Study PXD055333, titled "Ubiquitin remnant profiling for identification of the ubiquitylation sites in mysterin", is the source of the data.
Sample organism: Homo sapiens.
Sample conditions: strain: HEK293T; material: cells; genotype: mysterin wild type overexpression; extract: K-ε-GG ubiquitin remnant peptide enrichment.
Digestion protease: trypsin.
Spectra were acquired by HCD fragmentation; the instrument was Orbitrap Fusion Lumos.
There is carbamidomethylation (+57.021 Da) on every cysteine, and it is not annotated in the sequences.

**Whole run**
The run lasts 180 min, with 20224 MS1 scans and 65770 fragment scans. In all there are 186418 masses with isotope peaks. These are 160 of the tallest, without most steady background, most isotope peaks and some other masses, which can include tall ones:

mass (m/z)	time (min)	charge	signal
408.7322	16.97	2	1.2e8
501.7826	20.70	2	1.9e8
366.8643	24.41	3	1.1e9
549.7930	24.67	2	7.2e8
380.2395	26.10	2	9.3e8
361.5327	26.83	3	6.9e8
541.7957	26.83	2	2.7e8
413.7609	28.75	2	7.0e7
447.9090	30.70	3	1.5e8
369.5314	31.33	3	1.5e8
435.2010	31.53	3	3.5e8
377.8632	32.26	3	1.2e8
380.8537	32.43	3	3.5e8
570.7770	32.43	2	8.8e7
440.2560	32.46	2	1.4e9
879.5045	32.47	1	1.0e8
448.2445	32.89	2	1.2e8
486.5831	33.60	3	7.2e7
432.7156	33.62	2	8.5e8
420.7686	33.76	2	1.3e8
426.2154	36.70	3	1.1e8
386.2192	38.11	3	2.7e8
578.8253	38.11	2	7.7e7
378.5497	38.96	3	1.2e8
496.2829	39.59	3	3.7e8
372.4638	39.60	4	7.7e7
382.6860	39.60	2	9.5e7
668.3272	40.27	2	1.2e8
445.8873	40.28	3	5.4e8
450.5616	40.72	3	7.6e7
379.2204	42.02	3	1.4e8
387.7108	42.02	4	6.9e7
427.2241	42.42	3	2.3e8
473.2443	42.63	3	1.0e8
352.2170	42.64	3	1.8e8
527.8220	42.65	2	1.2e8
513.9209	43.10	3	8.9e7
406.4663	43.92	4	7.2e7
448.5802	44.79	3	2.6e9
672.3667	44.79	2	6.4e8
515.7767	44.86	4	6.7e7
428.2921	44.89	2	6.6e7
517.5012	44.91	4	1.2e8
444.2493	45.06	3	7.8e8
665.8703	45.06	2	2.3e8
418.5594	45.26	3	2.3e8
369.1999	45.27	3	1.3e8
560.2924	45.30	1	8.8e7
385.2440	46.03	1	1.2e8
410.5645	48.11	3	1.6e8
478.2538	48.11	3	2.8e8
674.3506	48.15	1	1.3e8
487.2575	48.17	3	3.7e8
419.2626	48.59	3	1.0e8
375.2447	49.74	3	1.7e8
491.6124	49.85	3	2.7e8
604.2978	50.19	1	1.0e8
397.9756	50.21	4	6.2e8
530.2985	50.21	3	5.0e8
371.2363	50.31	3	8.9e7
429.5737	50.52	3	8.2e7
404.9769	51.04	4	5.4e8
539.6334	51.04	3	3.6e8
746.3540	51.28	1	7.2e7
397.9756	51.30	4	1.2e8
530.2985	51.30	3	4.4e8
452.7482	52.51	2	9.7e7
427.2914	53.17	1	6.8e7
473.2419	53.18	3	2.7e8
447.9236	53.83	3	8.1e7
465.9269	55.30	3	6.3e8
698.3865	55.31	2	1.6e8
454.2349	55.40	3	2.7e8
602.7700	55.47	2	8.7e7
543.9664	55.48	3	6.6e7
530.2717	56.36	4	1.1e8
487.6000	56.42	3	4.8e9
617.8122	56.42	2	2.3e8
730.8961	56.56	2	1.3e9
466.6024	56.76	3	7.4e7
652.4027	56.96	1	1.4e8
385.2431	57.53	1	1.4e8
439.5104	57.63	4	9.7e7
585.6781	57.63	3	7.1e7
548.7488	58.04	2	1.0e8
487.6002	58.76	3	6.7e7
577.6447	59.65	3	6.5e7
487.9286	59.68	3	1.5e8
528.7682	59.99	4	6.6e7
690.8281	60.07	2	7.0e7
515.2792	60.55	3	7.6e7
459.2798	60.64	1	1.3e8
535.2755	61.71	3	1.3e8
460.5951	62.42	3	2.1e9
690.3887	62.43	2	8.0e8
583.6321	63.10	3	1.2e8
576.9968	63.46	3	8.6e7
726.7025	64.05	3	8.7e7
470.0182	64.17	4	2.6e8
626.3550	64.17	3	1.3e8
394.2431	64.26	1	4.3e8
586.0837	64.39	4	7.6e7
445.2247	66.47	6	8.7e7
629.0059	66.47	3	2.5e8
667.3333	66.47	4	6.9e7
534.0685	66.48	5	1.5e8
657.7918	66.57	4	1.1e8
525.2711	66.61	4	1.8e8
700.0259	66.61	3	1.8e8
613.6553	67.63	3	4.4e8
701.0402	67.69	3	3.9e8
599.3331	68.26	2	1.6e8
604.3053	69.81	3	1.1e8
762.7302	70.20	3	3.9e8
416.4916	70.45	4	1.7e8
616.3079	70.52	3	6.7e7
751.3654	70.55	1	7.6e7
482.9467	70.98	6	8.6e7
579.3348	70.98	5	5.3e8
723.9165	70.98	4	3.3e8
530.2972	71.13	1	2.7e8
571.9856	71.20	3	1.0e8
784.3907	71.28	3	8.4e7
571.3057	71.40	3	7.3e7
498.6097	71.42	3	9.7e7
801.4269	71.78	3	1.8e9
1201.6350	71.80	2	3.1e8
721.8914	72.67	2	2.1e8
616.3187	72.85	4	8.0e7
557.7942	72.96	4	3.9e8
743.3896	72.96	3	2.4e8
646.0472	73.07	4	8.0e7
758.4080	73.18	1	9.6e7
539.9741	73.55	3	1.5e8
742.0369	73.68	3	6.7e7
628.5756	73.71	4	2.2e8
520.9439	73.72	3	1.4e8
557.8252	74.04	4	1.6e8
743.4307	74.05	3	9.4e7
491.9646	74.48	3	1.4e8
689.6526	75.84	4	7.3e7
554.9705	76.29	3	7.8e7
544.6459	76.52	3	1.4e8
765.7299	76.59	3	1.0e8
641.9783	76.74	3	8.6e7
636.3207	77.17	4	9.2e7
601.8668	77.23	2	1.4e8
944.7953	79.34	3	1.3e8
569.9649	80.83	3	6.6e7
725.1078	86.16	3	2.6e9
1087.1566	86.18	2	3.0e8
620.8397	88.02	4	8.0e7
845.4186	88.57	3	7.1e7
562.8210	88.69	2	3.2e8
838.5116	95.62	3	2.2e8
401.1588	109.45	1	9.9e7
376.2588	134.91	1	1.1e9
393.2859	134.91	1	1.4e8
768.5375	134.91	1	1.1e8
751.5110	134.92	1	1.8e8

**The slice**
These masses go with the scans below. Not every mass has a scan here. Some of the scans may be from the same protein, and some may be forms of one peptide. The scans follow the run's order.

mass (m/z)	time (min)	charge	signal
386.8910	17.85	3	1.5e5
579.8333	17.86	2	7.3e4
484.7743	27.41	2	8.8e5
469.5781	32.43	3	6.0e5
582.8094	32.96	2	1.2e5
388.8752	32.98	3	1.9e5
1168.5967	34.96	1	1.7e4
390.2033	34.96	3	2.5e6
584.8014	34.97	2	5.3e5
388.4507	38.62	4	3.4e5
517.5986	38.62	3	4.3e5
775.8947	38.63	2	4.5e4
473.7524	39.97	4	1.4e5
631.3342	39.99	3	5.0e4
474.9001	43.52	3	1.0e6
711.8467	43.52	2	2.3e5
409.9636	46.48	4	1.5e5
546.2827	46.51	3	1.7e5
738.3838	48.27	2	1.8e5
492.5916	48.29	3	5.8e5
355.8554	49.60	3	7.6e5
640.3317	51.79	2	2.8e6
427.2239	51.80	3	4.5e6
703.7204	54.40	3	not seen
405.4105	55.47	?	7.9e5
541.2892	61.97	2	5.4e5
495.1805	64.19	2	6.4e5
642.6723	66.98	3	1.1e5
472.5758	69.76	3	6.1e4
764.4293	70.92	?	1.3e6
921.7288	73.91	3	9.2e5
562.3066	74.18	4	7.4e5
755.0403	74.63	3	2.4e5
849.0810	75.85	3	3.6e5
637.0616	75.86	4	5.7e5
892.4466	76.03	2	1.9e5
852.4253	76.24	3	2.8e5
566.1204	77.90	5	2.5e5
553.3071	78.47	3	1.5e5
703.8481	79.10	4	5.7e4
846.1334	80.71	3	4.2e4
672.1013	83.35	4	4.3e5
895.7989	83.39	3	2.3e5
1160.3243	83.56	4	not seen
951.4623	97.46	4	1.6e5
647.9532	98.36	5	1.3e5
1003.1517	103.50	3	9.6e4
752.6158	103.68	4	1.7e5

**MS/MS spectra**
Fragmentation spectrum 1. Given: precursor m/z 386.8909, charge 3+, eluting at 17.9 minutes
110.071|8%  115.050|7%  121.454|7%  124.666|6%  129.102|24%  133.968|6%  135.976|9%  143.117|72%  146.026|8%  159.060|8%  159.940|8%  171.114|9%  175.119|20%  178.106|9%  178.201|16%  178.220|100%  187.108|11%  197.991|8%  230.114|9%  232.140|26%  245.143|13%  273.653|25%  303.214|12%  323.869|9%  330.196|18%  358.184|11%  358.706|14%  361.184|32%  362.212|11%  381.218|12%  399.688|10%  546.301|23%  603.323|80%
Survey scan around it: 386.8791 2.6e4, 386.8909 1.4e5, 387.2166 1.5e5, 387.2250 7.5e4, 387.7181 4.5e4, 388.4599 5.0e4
Match: SVKQIK[GG]EGR
Assignment confidence: confident
Annotation: 175.119: y1 | 232.140: y2 | 361.184: y3 | 603.323: y4 | 358.706: y5++ | 187.108: b2 | 381.218: precursor-NH3+++

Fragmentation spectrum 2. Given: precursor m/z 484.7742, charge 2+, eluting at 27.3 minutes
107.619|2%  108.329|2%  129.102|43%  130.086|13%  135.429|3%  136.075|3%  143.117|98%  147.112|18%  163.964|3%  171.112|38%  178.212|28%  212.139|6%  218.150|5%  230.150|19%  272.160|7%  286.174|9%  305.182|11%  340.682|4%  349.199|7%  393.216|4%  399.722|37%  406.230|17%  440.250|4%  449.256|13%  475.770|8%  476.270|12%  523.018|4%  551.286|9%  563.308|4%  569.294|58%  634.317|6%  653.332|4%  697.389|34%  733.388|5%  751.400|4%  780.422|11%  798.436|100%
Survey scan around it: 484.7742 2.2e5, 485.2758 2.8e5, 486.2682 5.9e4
Match: AVTKYTSAK
Assignment confidence: confident
Annotation: 147.112: y1 | 218.150: y2 | 305.182: y3 | 406.230: y4 | 569.294: y5 | 697.389: y6 | 349.199: y6++ | 798.436: y7 | 399.722: y7++ | 449.256: y8++ | 171.112: b2 | 272.160: b3 | 751.400: b7 | 129.102: y1-H2O | 130.086: y1-NH3 | 551.286: y5-H2O | 340.682: y6-NH3++ | 780.422: y7-H2O | 440.250: y8-H2O++ | 733.388: b7-H2O | 143.117: a2 | 475.770: precursor-H2O++ | 212.139: int(TK-H2O) | 230.150: int(TK) | 393.216: int(TKY) | 136.075: Imm-Y

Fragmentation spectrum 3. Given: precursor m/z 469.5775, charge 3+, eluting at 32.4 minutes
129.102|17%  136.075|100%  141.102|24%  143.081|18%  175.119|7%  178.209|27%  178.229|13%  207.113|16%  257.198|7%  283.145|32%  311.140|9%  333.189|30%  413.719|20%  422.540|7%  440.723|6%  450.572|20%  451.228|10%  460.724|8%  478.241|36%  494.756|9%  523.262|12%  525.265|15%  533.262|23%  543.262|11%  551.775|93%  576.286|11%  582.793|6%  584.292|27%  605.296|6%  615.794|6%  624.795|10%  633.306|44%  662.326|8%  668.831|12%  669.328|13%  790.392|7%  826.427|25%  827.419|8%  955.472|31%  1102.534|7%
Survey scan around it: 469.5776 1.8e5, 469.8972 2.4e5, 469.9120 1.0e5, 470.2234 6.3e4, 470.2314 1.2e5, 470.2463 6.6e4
Match: K[GG]VFQQHYTNK
Assignment confidence: confident
Annotation: 525.265: y4 | 662.326: y5 | 790.392: y6 | 533.262: y8++ | 582.793: y9++ | 523.262: b7++ | 129.102: y1-H2O | 136.075: Imm-Y

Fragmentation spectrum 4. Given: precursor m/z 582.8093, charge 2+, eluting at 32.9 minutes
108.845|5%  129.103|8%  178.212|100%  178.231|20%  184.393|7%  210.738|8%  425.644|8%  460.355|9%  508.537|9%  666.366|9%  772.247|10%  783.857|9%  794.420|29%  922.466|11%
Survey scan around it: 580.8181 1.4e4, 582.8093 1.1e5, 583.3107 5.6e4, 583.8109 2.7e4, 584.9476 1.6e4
Match: K[GG]QQYSIQR
Assignment confidence: fairly confident
Annotation: 666.366: y5 | 794.420: y6 | 922.466: y7

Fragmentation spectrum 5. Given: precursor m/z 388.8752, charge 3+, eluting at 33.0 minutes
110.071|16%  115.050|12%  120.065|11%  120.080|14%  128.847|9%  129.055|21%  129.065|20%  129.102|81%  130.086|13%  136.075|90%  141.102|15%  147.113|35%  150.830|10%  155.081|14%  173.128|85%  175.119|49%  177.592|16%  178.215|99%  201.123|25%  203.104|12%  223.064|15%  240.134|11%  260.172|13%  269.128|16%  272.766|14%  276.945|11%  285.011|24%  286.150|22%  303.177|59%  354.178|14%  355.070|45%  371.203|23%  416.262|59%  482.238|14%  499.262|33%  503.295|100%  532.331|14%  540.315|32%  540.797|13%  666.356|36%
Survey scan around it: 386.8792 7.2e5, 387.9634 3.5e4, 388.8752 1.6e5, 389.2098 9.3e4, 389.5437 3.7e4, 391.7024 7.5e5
Match: K[GG]QQYSIQR
Assignment confidence: confident
Annotation: 175.119: y1 | 303.177: y2 | 416.262: y3 | 503.295: y4 | 666.356: y5 | 371.203: b2 | 499.262: b3 | 286.150: y2-NH3 | 354.178: b2-NH3 | 177.592: b2-NH3++ | 482.238: b3-NH3 | 173.128: int(SI-CO) | 201.123: int(SI) | 136.075: Imm-Y

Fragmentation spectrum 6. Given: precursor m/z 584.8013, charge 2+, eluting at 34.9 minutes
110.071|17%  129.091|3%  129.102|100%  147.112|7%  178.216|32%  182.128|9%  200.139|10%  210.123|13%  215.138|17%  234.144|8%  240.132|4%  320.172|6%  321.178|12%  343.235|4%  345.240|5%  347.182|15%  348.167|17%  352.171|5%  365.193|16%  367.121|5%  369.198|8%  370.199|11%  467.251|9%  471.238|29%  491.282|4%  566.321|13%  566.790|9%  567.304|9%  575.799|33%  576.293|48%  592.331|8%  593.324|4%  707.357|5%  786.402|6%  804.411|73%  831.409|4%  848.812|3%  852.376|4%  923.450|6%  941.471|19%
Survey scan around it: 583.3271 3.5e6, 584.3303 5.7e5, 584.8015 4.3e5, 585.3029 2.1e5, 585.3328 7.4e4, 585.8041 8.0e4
Match: QVHPDTGISSK
Assignment confidence: confident
Annotation: 147.112: y1 | 234.144: y2 | 321.178: y3 | 491.282: y5 | 592.331: y6 | 707.357: y7 | 804.411: y8 | 941.471: y9 | 471.238: y9++ | 365.193: b3 | 129.102: y1-H2O | 786.402: y8-H2O | 923.450: y9-H2O | 210.123: b2-H2O | 347.182: b3-H2O | 348.167: b3-NH3 | 831.409: b8-NH3 | 200.139: a2 | 575.799: precursor-H2O++ | 576.293: precursor-NH3++ | 110.071: Imm-H

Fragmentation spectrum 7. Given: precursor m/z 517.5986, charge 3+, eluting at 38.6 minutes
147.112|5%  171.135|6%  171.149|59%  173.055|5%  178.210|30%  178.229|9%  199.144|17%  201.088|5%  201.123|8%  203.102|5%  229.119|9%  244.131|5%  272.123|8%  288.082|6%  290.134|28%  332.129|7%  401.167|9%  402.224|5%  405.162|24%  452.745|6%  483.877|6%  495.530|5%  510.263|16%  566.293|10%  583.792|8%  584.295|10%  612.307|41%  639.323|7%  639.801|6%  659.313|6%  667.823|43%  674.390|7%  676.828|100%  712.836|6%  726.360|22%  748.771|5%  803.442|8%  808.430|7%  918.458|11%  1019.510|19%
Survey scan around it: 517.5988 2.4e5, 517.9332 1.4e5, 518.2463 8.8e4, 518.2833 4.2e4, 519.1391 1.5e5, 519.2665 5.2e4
Match: VVEGFTDEEK[GG]RK
Assignment confidence: fairly confident
Lower-ranked matches: VVEGFTDEEKRK[GG] (doubtful)
Annotation under the best match: 147.112: y1 | 674.390: y4 | 803.442: y5 | 402.224: y5++ | 918.458: y6 | 1019.510: y7 | 510.263: y7++ | 583.792: y8++ | 612.307: y9++ | 676.828: y10++ | 726.360: y11++ | 199.144: b2 | 667.823: y10-H2O++ | 171.149: a2 | 201.123: int(VE-CO) | 229.119: int(VE) | 584.295: y8++ iso1

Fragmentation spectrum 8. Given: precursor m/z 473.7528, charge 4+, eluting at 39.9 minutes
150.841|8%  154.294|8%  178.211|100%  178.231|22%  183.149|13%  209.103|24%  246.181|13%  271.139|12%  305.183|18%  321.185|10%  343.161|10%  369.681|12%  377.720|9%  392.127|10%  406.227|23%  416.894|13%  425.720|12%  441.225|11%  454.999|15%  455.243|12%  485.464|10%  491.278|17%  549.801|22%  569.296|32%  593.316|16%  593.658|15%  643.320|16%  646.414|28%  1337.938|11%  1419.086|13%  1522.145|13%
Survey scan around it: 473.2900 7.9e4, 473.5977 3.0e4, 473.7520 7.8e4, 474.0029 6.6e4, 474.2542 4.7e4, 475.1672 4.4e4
Relative to scan 2, the neutral mass is about 923.45 Da heavier. Shared peaks include that scan's y3, y4 and y5.
Match: HAVSEGTKAVTK[GG]YTSAK
Assignment confidence: fairly confident
Annotation: 305.183: y3 | 406.227: y4 | 569.296: y5 | 209.103: b2 | 441.225: b9++

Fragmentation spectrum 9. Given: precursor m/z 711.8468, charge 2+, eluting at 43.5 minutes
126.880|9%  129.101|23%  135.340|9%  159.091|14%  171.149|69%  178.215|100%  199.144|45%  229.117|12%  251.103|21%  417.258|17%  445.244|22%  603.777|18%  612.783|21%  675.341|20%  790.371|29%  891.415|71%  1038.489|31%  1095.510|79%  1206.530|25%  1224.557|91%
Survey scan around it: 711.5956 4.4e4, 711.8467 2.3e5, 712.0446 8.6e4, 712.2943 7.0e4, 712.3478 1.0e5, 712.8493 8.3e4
Compared with scan 7, the neutral mass is about 128.09 Da lighter. Shared peaks include that scan's b2. Moved by the same mass, divided by the ion's charge: scan 7's y5 to 675.341 (y4 here), y6 to 790.371 (y5 here), y7 to 891.415 (y6 here), y10++ to 612.783 (y9++ here).
Match: VVEGFTDEEK[GG]R
Assignment confidence: confident
Annotation: 417.258: y2 | 675.341: y4 | 790.371: y5 | 891.415: y6 | 1038.489: y7 | 1095.510: y8 | 1224.557: y9 | 612.783: y9++ | 199.144: b2 | 1206.530: y9-H2O | 603.777: y9-H2O++ | 171.149: a2 | 229.117: int(VE)

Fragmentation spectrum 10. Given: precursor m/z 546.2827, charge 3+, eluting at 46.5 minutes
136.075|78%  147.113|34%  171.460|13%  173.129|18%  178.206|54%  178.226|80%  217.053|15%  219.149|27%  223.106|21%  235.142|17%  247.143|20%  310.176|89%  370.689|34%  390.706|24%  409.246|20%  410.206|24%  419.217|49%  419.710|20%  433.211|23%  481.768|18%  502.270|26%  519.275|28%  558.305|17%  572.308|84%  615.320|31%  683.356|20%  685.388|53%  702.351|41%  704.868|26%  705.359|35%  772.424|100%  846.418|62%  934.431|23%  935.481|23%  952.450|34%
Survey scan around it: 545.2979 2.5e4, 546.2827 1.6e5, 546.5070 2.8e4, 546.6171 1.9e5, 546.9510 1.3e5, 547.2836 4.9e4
Match: SRK[GG]ESYSIYVYK
Assignment confidence: confident
Annotation: 147.113: y1 | 310.176: y2 | 409.246: y3 | 572.308: y4 | 685.388: y5 | 772.424: y6 | 935.481: y7 | 615.320: b4 | 702.351: b5 | 433.211: b6++ | 952.450: b7 | 934.431: b7-H2O | 136.075: Imm-Y

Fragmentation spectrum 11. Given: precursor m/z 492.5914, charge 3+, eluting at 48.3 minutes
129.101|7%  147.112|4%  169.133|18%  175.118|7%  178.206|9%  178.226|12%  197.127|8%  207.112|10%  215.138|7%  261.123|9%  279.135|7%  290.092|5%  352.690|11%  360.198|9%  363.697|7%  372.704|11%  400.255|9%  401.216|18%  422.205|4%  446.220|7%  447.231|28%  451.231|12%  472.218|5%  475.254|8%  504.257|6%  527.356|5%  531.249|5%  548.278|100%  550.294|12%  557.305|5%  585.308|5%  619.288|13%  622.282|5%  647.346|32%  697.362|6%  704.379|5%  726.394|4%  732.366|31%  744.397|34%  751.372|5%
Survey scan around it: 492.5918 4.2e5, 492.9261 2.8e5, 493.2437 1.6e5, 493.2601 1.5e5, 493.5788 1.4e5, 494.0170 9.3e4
Match: FGGK[GG]DIPVTSANR
Assignment confidence: confident
Annotation: 175.118: y1 | 360.198: y3 | 447.231: y4 | 548.278: y5 | 647.346: y6 | 744.397: y7 | 372.704: y7++ | 504.257: b4 | 619.288: b5 | 732.366: b6 | 531.249: y5-NH3 | 726.394: y7-H2O | 363.697: y7-H2O++ | 169.133: int(PV-CO) | 197.127: int(PV) | 472.218: int(GGK[GG]D)

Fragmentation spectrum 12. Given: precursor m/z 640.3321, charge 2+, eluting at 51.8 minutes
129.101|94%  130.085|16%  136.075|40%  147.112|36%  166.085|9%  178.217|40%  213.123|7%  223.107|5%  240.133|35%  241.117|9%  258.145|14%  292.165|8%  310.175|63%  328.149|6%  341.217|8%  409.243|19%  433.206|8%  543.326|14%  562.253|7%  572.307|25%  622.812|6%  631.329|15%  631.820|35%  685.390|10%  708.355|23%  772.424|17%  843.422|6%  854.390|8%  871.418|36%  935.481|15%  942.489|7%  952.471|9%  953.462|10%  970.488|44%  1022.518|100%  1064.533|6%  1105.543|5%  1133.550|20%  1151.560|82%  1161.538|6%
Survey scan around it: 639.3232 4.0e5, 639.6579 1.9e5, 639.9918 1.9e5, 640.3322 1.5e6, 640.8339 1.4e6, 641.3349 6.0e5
Against scan 10, this peptide measures about 357.18 Da lighter. Recurring here: scan 10's y1, y2, y3, y4, y5, y6 and y7. Moved by the same mass: that scan's b4 to 258.145 (b2 here).
Match: KESYSIYVYK
Assignment confidence: confident
Annotation: 147.112: y1 | 310.175: y2 | 409.243: y3 | 572.307: y4 | 685.390: y5 | 772.424: y6 | 935.481: y7 | 1022.518: y8 | 1151.560: y9 | 258.145: b2 | 708.355: b6 | 871.418: b7 | 970.488: b8 | 1133.550: b9 | 129.101: y1-H2O | 130.085: y1-NH3 | 292.165: y2-H2O | 240.133: b2-H2O | 241.117: b2-NH3 | 328.149: b3-NH3 | 854.390: b7-NH3 | 952.471: b8-H2O | 953.462: b8-NH3 | 843.422: a7 | 942.489: a8 | 631.329: precursor-H2O++ | 631.820: precursor-NH3++ | 136.075: Imm-Y

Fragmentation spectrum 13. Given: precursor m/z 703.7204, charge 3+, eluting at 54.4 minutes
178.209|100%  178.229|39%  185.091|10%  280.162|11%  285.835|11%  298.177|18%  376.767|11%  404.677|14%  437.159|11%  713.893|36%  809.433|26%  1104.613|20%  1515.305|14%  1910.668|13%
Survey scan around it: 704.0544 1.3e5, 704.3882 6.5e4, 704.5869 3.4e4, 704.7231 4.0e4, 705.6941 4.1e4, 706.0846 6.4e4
Match: SPLLAGGSPPQPVVPAHK[GG]DK
Assignment confidence: fairly confident
Annotation: 809.433: y6 | 1104.613: y9 | 713.893: y12++ | 185.091: b2 | 298.177: b3 | 280.162: b3-H2O

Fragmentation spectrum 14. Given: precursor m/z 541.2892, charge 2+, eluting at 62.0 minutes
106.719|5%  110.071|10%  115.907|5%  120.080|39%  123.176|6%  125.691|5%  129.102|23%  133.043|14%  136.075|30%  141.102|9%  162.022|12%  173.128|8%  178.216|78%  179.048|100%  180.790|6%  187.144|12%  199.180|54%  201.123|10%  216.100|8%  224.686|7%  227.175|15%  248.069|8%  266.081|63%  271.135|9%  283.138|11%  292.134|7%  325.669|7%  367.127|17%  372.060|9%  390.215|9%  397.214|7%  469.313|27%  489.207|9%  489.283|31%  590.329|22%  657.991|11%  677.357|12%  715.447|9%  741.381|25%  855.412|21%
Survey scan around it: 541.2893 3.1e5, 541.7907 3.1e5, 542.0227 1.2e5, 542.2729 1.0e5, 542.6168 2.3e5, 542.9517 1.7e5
Match: LLK[GG]FVTSC
Assignment confidence: confident
Annotation: 179.048: y1 | 266.081: y2 | 367.127: y3 | 227.175: b2 | 469.313: b3 | 715.447: b5 | 248.069: y2-H2O | 199.180: a2 | 173.128: int(VT-CO) | 201.123: int(VT) | 390.215: int(K[GG]F) | 489.283: int(K[GG]FV) | 590.329: int(K[GG]FVT) | 120.080: Imm-F | 133.043: Imm-C(cam)

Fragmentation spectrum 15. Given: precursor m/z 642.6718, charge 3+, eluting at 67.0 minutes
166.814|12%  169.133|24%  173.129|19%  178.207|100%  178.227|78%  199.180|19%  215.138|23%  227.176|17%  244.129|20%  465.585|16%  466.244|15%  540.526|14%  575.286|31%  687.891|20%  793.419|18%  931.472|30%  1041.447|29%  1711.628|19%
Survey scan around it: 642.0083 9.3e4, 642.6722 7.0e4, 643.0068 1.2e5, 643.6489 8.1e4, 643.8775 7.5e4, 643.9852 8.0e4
Match: SGPVILADEIK[GG]NPAMEK
Assignment confidence: tentative
Annotation: 575.286: y5 | 931.472: y7 | 466.244: y7++ | 793.419: y13++

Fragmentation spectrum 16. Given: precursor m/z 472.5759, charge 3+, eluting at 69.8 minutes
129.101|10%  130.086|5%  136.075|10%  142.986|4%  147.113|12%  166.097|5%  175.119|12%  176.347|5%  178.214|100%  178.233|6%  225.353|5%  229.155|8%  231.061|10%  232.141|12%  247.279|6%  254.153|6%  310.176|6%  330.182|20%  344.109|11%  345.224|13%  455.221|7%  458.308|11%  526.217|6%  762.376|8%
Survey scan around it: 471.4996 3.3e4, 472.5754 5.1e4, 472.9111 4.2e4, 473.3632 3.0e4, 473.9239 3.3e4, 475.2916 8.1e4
Match: not identified

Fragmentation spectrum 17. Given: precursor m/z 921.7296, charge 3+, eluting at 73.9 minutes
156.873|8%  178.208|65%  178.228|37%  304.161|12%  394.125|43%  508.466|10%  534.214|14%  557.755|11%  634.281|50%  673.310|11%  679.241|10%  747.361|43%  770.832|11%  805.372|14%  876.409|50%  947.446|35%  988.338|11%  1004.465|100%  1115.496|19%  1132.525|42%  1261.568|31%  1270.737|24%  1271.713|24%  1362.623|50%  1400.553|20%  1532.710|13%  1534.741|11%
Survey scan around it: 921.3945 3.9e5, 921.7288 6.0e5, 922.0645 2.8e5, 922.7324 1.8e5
Match: no reliable match

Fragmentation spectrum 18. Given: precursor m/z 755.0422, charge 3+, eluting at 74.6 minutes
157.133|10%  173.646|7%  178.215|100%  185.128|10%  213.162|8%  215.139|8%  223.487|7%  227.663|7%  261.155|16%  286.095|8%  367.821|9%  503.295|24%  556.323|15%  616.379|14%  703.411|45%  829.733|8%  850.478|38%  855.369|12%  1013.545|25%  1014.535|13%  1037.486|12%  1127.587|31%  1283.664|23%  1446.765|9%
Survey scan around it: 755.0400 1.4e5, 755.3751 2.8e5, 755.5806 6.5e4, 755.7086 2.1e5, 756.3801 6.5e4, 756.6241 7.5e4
Match: IAQDLEM[Oxidation]YGVNYFSIK[GG]NK
Assignment confidence: confident
Annotation: 261.155: y2 | 503.295: y3 | 616.379: y4 | 703.411: y5 | 850.478: y6 | 1013.545: y7 | 1127.587: y8 | 1283.664: y10 | 185.128: b2 | 157.133: a2

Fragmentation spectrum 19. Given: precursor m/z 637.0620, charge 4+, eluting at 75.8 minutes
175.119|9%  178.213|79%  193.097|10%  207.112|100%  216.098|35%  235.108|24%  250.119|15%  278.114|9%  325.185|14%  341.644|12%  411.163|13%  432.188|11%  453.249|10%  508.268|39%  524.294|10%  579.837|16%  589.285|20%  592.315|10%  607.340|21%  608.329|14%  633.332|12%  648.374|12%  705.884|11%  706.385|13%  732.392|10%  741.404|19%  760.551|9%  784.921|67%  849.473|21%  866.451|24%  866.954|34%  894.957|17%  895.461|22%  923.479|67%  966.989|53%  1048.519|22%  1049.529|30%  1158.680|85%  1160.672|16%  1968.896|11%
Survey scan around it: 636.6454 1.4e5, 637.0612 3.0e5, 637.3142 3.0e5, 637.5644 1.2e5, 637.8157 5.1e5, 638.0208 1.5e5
Match: SFTNYSGGYSADHPVIK[GG]VFWR
Assignment confidence: confident
Annotation: 175.119: y1 | 508.268: y3 | 607.340: y4 | 849.473: y5 | 1158.680: y8 | 579.837: y8++ | 648.374: y9++ | 705.884: y10++ | 741.404: y11++ | 784.921: y12++ | 866.451: y13++ | 894.957: y14++ | 923.479: y15++ | 966.989: y16++ | 1048.519: y17++ | 235.108: b2 | 732.392: y11-H2O++ | 432.188: b4-H2O | 207.112: a2 | 216.098: int(TN) | 250.119: int(NY-CO) | 278.114: int(NY) | 411.163: int(SADH) | 706.385: y10++ iso1 | 866.954: y13++ iso1 | 895.461: y14++ iso1

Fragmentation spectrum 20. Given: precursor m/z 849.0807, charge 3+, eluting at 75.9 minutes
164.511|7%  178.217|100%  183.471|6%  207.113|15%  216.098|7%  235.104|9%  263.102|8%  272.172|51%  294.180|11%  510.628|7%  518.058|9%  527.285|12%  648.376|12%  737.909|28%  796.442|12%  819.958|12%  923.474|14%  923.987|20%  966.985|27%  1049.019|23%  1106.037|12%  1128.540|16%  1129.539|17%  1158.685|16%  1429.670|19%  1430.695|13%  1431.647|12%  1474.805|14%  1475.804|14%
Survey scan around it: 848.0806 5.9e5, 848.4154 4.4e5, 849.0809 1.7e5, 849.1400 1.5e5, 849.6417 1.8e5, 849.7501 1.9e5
Same neutral mass as scan 19, in a different charge state and at about the same time. The peaks in common include scan 19's b2, y8, y9++, y15++ and y16++.
Match: SFTNYSGGYSADHPVIK[GG]VFWR
Assignment confidence: fairly confident
Annotation: 1158.685: y8 | 648.376: y9++ | 923.474: y15++ | 966.985: y16++ | 235.104: b2 | 207.113: a2

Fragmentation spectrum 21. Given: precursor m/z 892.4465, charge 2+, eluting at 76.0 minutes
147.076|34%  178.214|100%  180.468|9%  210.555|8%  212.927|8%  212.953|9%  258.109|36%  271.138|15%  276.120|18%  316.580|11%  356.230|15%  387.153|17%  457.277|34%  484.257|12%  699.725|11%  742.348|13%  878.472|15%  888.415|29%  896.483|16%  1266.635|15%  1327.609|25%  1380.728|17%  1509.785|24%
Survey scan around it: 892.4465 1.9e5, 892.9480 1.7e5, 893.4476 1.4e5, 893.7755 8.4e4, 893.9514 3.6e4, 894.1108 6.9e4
Match: LK[GG]TPGVDAPSWLEEQ
Assignment confidence: fairly confident
Annotation: 147.076: y1 | 276.120: y2 | 888.415: y7 | 1327.609: y12 | 356.230: b2 | 457.277: b3 | 896.483: b8 | 1266.635: b11 | 258.109: y2-H2O | 387.153: y3-H2O | 878.472: b8-H2O | 484.257: int(PSWL)

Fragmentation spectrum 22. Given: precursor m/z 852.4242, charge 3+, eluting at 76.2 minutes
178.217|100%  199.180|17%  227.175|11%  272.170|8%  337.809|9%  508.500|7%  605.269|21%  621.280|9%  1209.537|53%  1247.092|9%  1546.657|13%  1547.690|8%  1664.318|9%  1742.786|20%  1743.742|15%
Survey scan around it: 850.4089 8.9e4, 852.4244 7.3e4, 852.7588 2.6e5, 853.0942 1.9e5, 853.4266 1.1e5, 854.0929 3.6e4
Match: LLSGLSK[GG]PVSSYPNTFEWQCK
Assignment confidence: fairly confident
Annotation: 621.280: y4 | 1209.537: y9 | 605.269: y9++ | 1546.657: y12 | 1742.786: y14 | 227.175: b2 | 199.180: a2

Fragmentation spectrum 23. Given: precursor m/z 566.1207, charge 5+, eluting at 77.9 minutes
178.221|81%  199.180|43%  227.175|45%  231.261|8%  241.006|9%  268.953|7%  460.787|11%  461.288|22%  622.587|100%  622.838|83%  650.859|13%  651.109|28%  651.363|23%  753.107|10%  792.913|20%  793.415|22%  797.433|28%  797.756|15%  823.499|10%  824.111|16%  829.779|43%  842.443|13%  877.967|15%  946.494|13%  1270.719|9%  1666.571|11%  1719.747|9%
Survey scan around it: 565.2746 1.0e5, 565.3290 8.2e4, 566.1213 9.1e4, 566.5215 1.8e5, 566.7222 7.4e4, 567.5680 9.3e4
Match: LLLPGELAKHAVSEGTKAVTKYTSAK[GG]
Assignment confidence: tentative
Lower-ranked matches: LLLPGELAKHAVSEGTK[GG]AVTKYTSAK (doubtful); LLLPGELAKHAVSEGTKAVTK[GG]YTSAK (doubtful)
Annotation under the best match: 792.913: y14++ | 842.443: y15++ | 877.967: y16++ | 946.494: y17++ | 797.433: y22+++ | 829.779: y23+++ | 227.175: b2 | 793.415: y6-H2O | 199.180: a2

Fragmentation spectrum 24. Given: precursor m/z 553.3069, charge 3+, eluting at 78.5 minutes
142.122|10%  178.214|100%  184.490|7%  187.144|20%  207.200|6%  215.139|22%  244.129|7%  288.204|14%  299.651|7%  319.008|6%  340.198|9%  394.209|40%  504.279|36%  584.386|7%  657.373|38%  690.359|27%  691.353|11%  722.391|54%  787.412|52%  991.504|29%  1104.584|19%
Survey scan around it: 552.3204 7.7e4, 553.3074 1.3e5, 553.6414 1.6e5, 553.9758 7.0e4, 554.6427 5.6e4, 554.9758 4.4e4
Match: LTPK[GG]IGFPWSEIR
Assignment confidence: confident
Annotation: 288.204: y2 | 504.279: y4 | 690.359: y5 | 787.412: y6 | 394.209: y6++ | 991.504: y8 | 1104.584: y9 | 722.391: y11++ | 215.139: b2 | 244.129: y4-NH3++ | 187.144: a2 | 340.198: int(PK[GG]) | 657.373: int(PK[GG]IGF)

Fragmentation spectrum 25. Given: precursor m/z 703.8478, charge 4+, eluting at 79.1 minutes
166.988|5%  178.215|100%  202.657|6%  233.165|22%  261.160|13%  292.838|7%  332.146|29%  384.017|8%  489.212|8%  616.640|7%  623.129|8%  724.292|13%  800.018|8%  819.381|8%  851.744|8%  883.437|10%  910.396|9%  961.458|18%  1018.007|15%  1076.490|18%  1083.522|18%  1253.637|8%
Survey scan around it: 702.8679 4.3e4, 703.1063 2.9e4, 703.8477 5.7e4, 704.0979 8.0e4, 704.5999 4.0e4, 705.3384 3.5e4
Match: IFGESIMIGVKPCIDK[GG]SVMESSDR
Assignment confidence: leaning
Lower-ranked matches: IFGESIMIGVK[GG]PCIDKSVMESSDR (doubtful)
Annotation under the best match: 724.292: y6 | 910.396: y8 | 961.458: y16++ | 1018.007: y17++ | 1083.522: y18++ | 261.160: b2 | 233.165: a2

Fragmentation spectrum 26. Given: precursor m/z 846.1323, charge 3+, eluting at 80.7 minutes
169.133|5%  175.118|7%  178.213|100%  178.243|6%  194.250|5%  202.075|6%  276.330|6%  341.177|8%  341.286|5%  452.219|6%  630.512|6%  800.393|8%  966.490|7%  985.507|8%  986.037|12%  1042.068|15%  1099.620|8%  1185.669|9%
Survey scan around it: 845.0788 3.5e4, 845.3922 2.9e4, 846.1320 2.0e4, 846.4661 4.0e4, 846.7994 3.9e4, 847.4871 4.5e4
Match: SGPVILADEIK[GG]NPAMEKLELVR
Assignment confidence: tentative
Lower-ranked matches: SGPVILADEIKNPAMEK[GG]LELVR (doubtful)
Annotation under the best match: 175.118: y1 | 1185.669: y10 | 985.507: y16++ | 1042.068: y17++ | 341.177: b4

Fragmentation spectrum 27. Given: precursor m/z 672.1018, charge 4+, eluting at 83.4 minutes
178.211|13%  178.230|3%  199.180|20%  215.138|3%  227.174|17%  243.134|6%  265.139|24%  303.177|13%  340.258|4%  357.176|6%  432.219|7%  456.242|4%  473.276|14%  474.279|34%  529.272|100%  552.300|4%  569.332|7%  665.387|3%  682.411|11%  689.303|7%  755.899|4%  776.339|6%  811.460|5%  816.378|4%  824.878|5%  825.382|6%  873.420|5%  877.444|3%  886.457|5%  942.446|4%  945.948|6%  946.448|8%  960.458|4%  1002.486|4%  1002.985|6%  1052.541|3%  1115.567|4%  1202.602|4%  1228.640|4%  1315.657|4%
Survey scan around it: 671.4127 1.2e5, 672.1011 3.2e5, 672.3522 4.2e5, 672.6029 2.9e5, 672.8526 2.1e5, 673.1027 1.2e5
Match: ILLENVLK[GG]PLHFTYNSCPEGAR
Assignment confidence: fairly confident
Annotation: 303.177: y3 | 432.219: y4 | 529.272: y5 | 265.139: y5++ | 689.303: y6 | 776.339: y7 | 824.878: y14++ | 945.948: y15++ | 1002.486: y16++ | 227.174: b2 | 340.258: b3 | 682.411: b6 | 665.387: b6-NH3 | 199.180: a2 | 215.138: int(LE-CO) | 243.134: int(LE) | 357.176: int(LEN) | 456.242: int(LENV) | 825.382: y14++ iso1 | 946.448: y15++ iso1 | 1002.985: y16++ iso1

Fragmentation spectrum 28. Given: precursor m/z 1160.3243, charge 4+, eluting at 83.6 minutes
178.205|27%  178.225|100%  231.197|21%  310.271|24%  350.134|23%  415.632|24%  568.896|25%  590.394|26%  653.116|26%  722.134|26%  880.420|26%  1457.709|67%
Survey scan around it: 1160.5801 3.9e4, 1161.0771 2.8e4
Match: MLEVFSSENTYLPVLQDASYVVSVIEQILHYM[Oxidation]IHNGYYR selected as M+1
Assignment confidence: tentative
Lower-ranked matches: M[Oxidation]LEVFSSENTYLPVLQDASYVVSVIEQILHYMIHNGYYR selected as M+1 (doubtful)
Annotation under the best match: 1457.709: y24++

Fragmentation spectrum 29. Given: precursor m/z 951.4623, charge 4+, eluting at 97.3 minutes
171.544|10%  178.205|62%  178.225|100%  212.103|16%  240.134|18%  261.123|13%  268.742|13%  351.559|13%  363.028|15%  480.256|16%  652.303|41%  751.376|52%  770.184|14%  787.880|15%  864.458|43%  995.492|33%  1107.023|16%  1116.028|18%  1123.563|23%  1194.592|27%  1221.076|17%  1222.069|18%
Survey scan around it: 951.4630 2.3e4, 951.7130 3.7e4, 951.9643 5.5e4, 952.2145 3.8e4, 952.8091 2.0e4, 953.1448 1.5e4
Match: SGFNPNQGFFK[GG]TTNEGLLYPNPAAQMLVGDSFAR
Assignment confidence: tentative
Annotation: 480.256: y4 | 652.303: y6 | 751.376: y7 | 864.458: y8 | 995.492: y9 | 1123.563: y10 | 1194.592: y11 | 1221.076: b21++ | 1107.023: b19-NH3++ | 212.103: int(NP) | 240.134: int(PAA) | 261.123: int(YP)

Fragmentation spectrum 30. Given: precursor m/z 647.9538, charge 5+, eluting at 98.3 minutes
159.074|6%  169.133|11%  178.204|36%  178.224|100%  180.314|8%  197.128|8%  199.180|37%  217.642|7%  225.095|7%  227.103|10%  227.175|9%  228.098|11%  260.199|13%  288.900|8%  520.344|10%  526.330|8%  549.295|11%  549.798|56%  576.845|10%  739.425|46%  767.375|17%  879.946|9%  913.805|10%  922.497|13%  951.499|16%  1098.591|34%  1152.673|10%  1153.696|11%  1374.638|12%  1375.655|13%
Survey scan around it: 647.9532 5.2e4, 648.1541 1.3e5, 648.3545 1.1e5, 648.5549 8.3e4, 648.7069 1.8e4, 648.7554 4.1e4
Match: LLGTSADVDIHHLASLDPEVYK[GG]NLLFLK
Assignment confidence: tentative
Annotation: 260.199: y2 | 520.344: y4 | 1152.673: y8 | 576.845: y8++ | 739.425: y11++ | 227.175: b2 | 879.946: b17++ | 199.180: a2

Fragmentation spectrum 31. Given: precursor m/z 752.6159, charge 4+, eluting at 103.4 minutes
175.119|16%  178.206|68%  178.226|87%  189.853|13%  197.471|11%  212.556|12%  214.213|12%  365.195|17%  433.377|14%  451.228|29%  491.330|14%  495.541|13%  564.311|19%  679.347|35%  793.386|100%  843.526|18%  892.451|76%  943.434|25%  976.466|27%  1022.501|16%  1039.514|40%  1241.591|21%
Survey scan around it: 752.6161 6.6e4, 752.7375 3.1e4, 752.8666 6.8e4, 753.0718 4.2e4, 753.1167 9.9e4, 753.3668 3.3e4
Match: QVHPDTGISSK[GG]AMGIMNSFVNDIFER
Assignment confidence: fairly confident
Annotation: 175.119: y1 | 451.228: y3 | 564.311: y4 | 679.347: y5 | 793.386: y6 | 892.451: y7 | 1039.514: y8 | 365.195: b3 | 1022.501: b10 | 976.466: b18-NH3++

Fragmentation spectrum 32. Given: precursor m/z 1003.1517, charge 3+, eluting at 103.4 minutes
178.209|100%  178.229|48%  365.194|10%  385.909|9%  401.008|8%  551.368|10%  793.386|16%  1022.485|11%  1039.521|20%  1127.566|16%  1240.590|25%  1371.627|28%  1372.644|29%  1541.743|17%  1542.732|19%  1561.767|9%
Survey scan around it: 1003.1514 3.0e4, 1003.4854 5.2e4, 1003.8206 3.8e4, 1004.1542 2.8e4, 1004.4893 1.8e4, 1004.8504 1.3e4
Same neutral mass as scan 31, at another charge and at about the same time. Shared peaks include scan 31's b3, b10, y6 and y8.
Match: QVHPDTGISSK[GG]AMGIMNSFVNDIFER
Assignment confidence: fairly confident
Annotation: 793.386: y6 | 1039.521: y8 | 1240.590: y10 | 1371.627: y11 | 1541.743: y13 | 365.194: b3 | 1022.485: b10

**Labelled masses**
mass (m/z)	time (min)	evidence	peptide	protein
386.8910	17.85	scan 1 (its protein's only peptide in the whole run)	SVKQIK[GG]EGR	CYP3A7 (rests on one peptide)
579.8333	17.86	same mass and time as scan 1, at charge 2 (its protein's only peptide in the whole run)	SVKQIK[GG]EGR	CYP3A7 (rests on one peptide)
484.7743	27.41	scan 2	AVTKYTSAK	H2BC11 (or a close relative)
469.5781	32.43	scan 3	K[GG]VFQQHYTNK	BUB1
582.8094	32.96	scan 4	K[GG]QQYSIQR	UBE3C
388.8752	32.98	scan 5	K[GG]QQYSIQR	UBE3C
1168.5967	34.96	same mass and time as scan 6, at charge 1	QVHPDTGISSK	H2BC11 (or a close relative)
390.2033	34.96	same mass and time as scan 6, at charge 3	QVHPDTGISSK	H2BC11 (or a close relative)
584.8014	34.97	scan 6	QVHPDTGISSK	H2BC11 (or a close relative)
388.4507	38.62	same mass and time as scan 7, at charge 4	VVEGFTDEEK[GG]RK (site uncertain)	UBE3C
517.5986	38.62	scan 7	VVEGFTDEEK[GG]RK (site uncertain)	UBE3C
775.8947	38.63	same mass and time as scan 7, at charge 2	VVEGFTDEEK[GG]RK (site uncertain)	UBE3C
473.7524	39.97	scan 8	HAVSEGTKAVTK[GG]YTSAK	H2BC11 (or a close relative)
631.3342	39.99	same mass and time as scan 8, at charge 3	HAVSEGTKAVTK[GG]YTSAK	H2BC11 (or a close relative)
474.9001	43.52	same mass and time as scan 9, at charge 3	VVEGFTDEEK[GG]R	UBE3C
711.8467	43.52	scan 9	VVEGFTDEEK[GG]R	UBE3C
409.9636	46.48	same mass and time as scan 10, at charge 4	SRK[GG]ESYSIYVYK	H2BC11 (or a close relative)
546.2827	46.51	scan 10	SRK[GG]ESYSIYVYK	H2BC11 (or a close relative)
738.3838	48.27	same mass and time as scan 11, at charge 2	FGGK[GG]DIPVTSANR	UBE3C
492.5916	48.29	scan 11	FGGK[GG]DIPVTSANR	UBE3C
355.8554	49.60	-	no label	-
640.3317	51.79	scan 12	KESYSIYVYK	H2BC11 (or a close relative)
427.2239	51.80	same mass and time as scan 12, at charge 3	KESYSIYVYK	H2BC11 (or a close relative)
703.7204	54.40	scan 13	SPLLAGGSPPQPVVPAHK[GG]DK	NUP35
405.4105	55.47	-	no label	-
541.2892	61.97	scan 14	LLK[GG]FVTSC	UBE3C
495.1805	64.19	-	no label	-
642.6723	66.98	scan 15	SGPVILADEIK[GG]NPAMEK (uncertain)	ARFIP1, if the peptide is right
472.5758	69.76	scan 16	no label	-
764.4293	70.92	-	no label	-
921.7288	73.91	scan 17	no label	-
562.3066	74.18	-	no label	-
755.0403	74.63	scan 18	IAQDLEM[Oxidation]YGVNYFSIK[GG]NK	MSN
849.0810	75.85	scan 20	SFTNYSGGYSADHPVIK[GG]VFWR	UBE3C
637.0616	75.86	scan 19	SFTNYSGGYSADHPVIK[GG]VFWR	UBE3C
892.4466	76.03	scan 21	LK[GG]TPGVDAPSWLEEQ	ARFIP1
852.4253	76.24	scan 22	LLSGLSK[GG]PVSSYPNTFEWQCK	BUB1
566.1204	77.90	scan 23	LLLPGELAKHAVSEGTKAVTKYTSAK[GG] (site uncertain)	H2BC11 (or a close relative)
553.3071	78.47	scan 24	LTPK[GG]IGFPWSEIR	MSN (or a close relative)
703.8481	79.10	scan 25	IFGESIMIGVKPCIDK[GG]SVMESSDR (site uncertain)	NUP35
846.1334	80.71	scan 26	SGPVILADEIK[GG]NPAMEKLELVR (only a guess)	ARFIP1, if the peptide is right
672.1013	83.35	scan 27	ILLENVLK[GG]PLHFTYNSCPEGAR	UBE3C
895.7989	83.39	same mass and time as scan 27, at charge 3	ILLENVLK[GG]PLHFTYNSCPEGAR	UBE3C
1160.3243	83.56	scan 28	MLEVFSSENTYLPVLQDASYVVSVIEQILHYM[Oxidation]IHNGYYR selected as M+1 (only a guess)	UBE3C, if the peptide is right
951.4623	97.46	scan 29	SGFNPNQGFFK[GG]TTNEGLLYPNPAAQMLVGDSFAR (uncertain)	UBE3C, if the peptide is right
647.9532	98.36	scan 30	LLGTSADVDIHHLASLDPEVYK[GG]NLLFLK (uncertain)	UBE3C, if the peptide is right
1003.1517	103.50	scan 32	QVHPDTGISSK[GG]AMGIMNSFVNDIFER	H2BC11 (or a close relative)
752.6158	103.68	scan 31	QVHPDTGISSK[GG]AMGIMNSFVNDIFER	H2BC11 (or a close relative)

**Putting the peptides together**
- Scans 2, 6, 8, 10, 12, 23, 31 and 32: 7 peptides of Histone H2B type 1-J (H2BC11, P06899). These scans cover residues 33-44, 48-73 and 101-126 of its 126 residues. Each could also come from a close relative.
- Scans 3 and 22: 2 peptides of Mitotic checkpoint serine/threonine-protein kinase BUB1 (BUB1, O43683). These scans cover residues 750-770 and 1056-1065 of its 1085 residues.
- Scans 4, 5, 7, 9, 11, 14, 19, 20 and 27: 7 peptides of Ubiquitin-protein ligase E3C (UBE3C, Q15386). These scans cover residues 63-70, 236-257, 904-916 and 978-1018 of its 1083 residues. Scans 28, 29 and 30 may belong here too.
- Scans 13 and 25: 2 peptides of Nucleoporin NUP35 (NUP35, Q8NFH5). These scans cover residues 66-85 and 231-254 of its 326 residues.
- Scans 18 and 24: 2 peptides of Moesin (MSN, P26038). These scans cover residues 194-211 and 234-246 of its 577 residues. 1 of the peptides could also come from a close relative.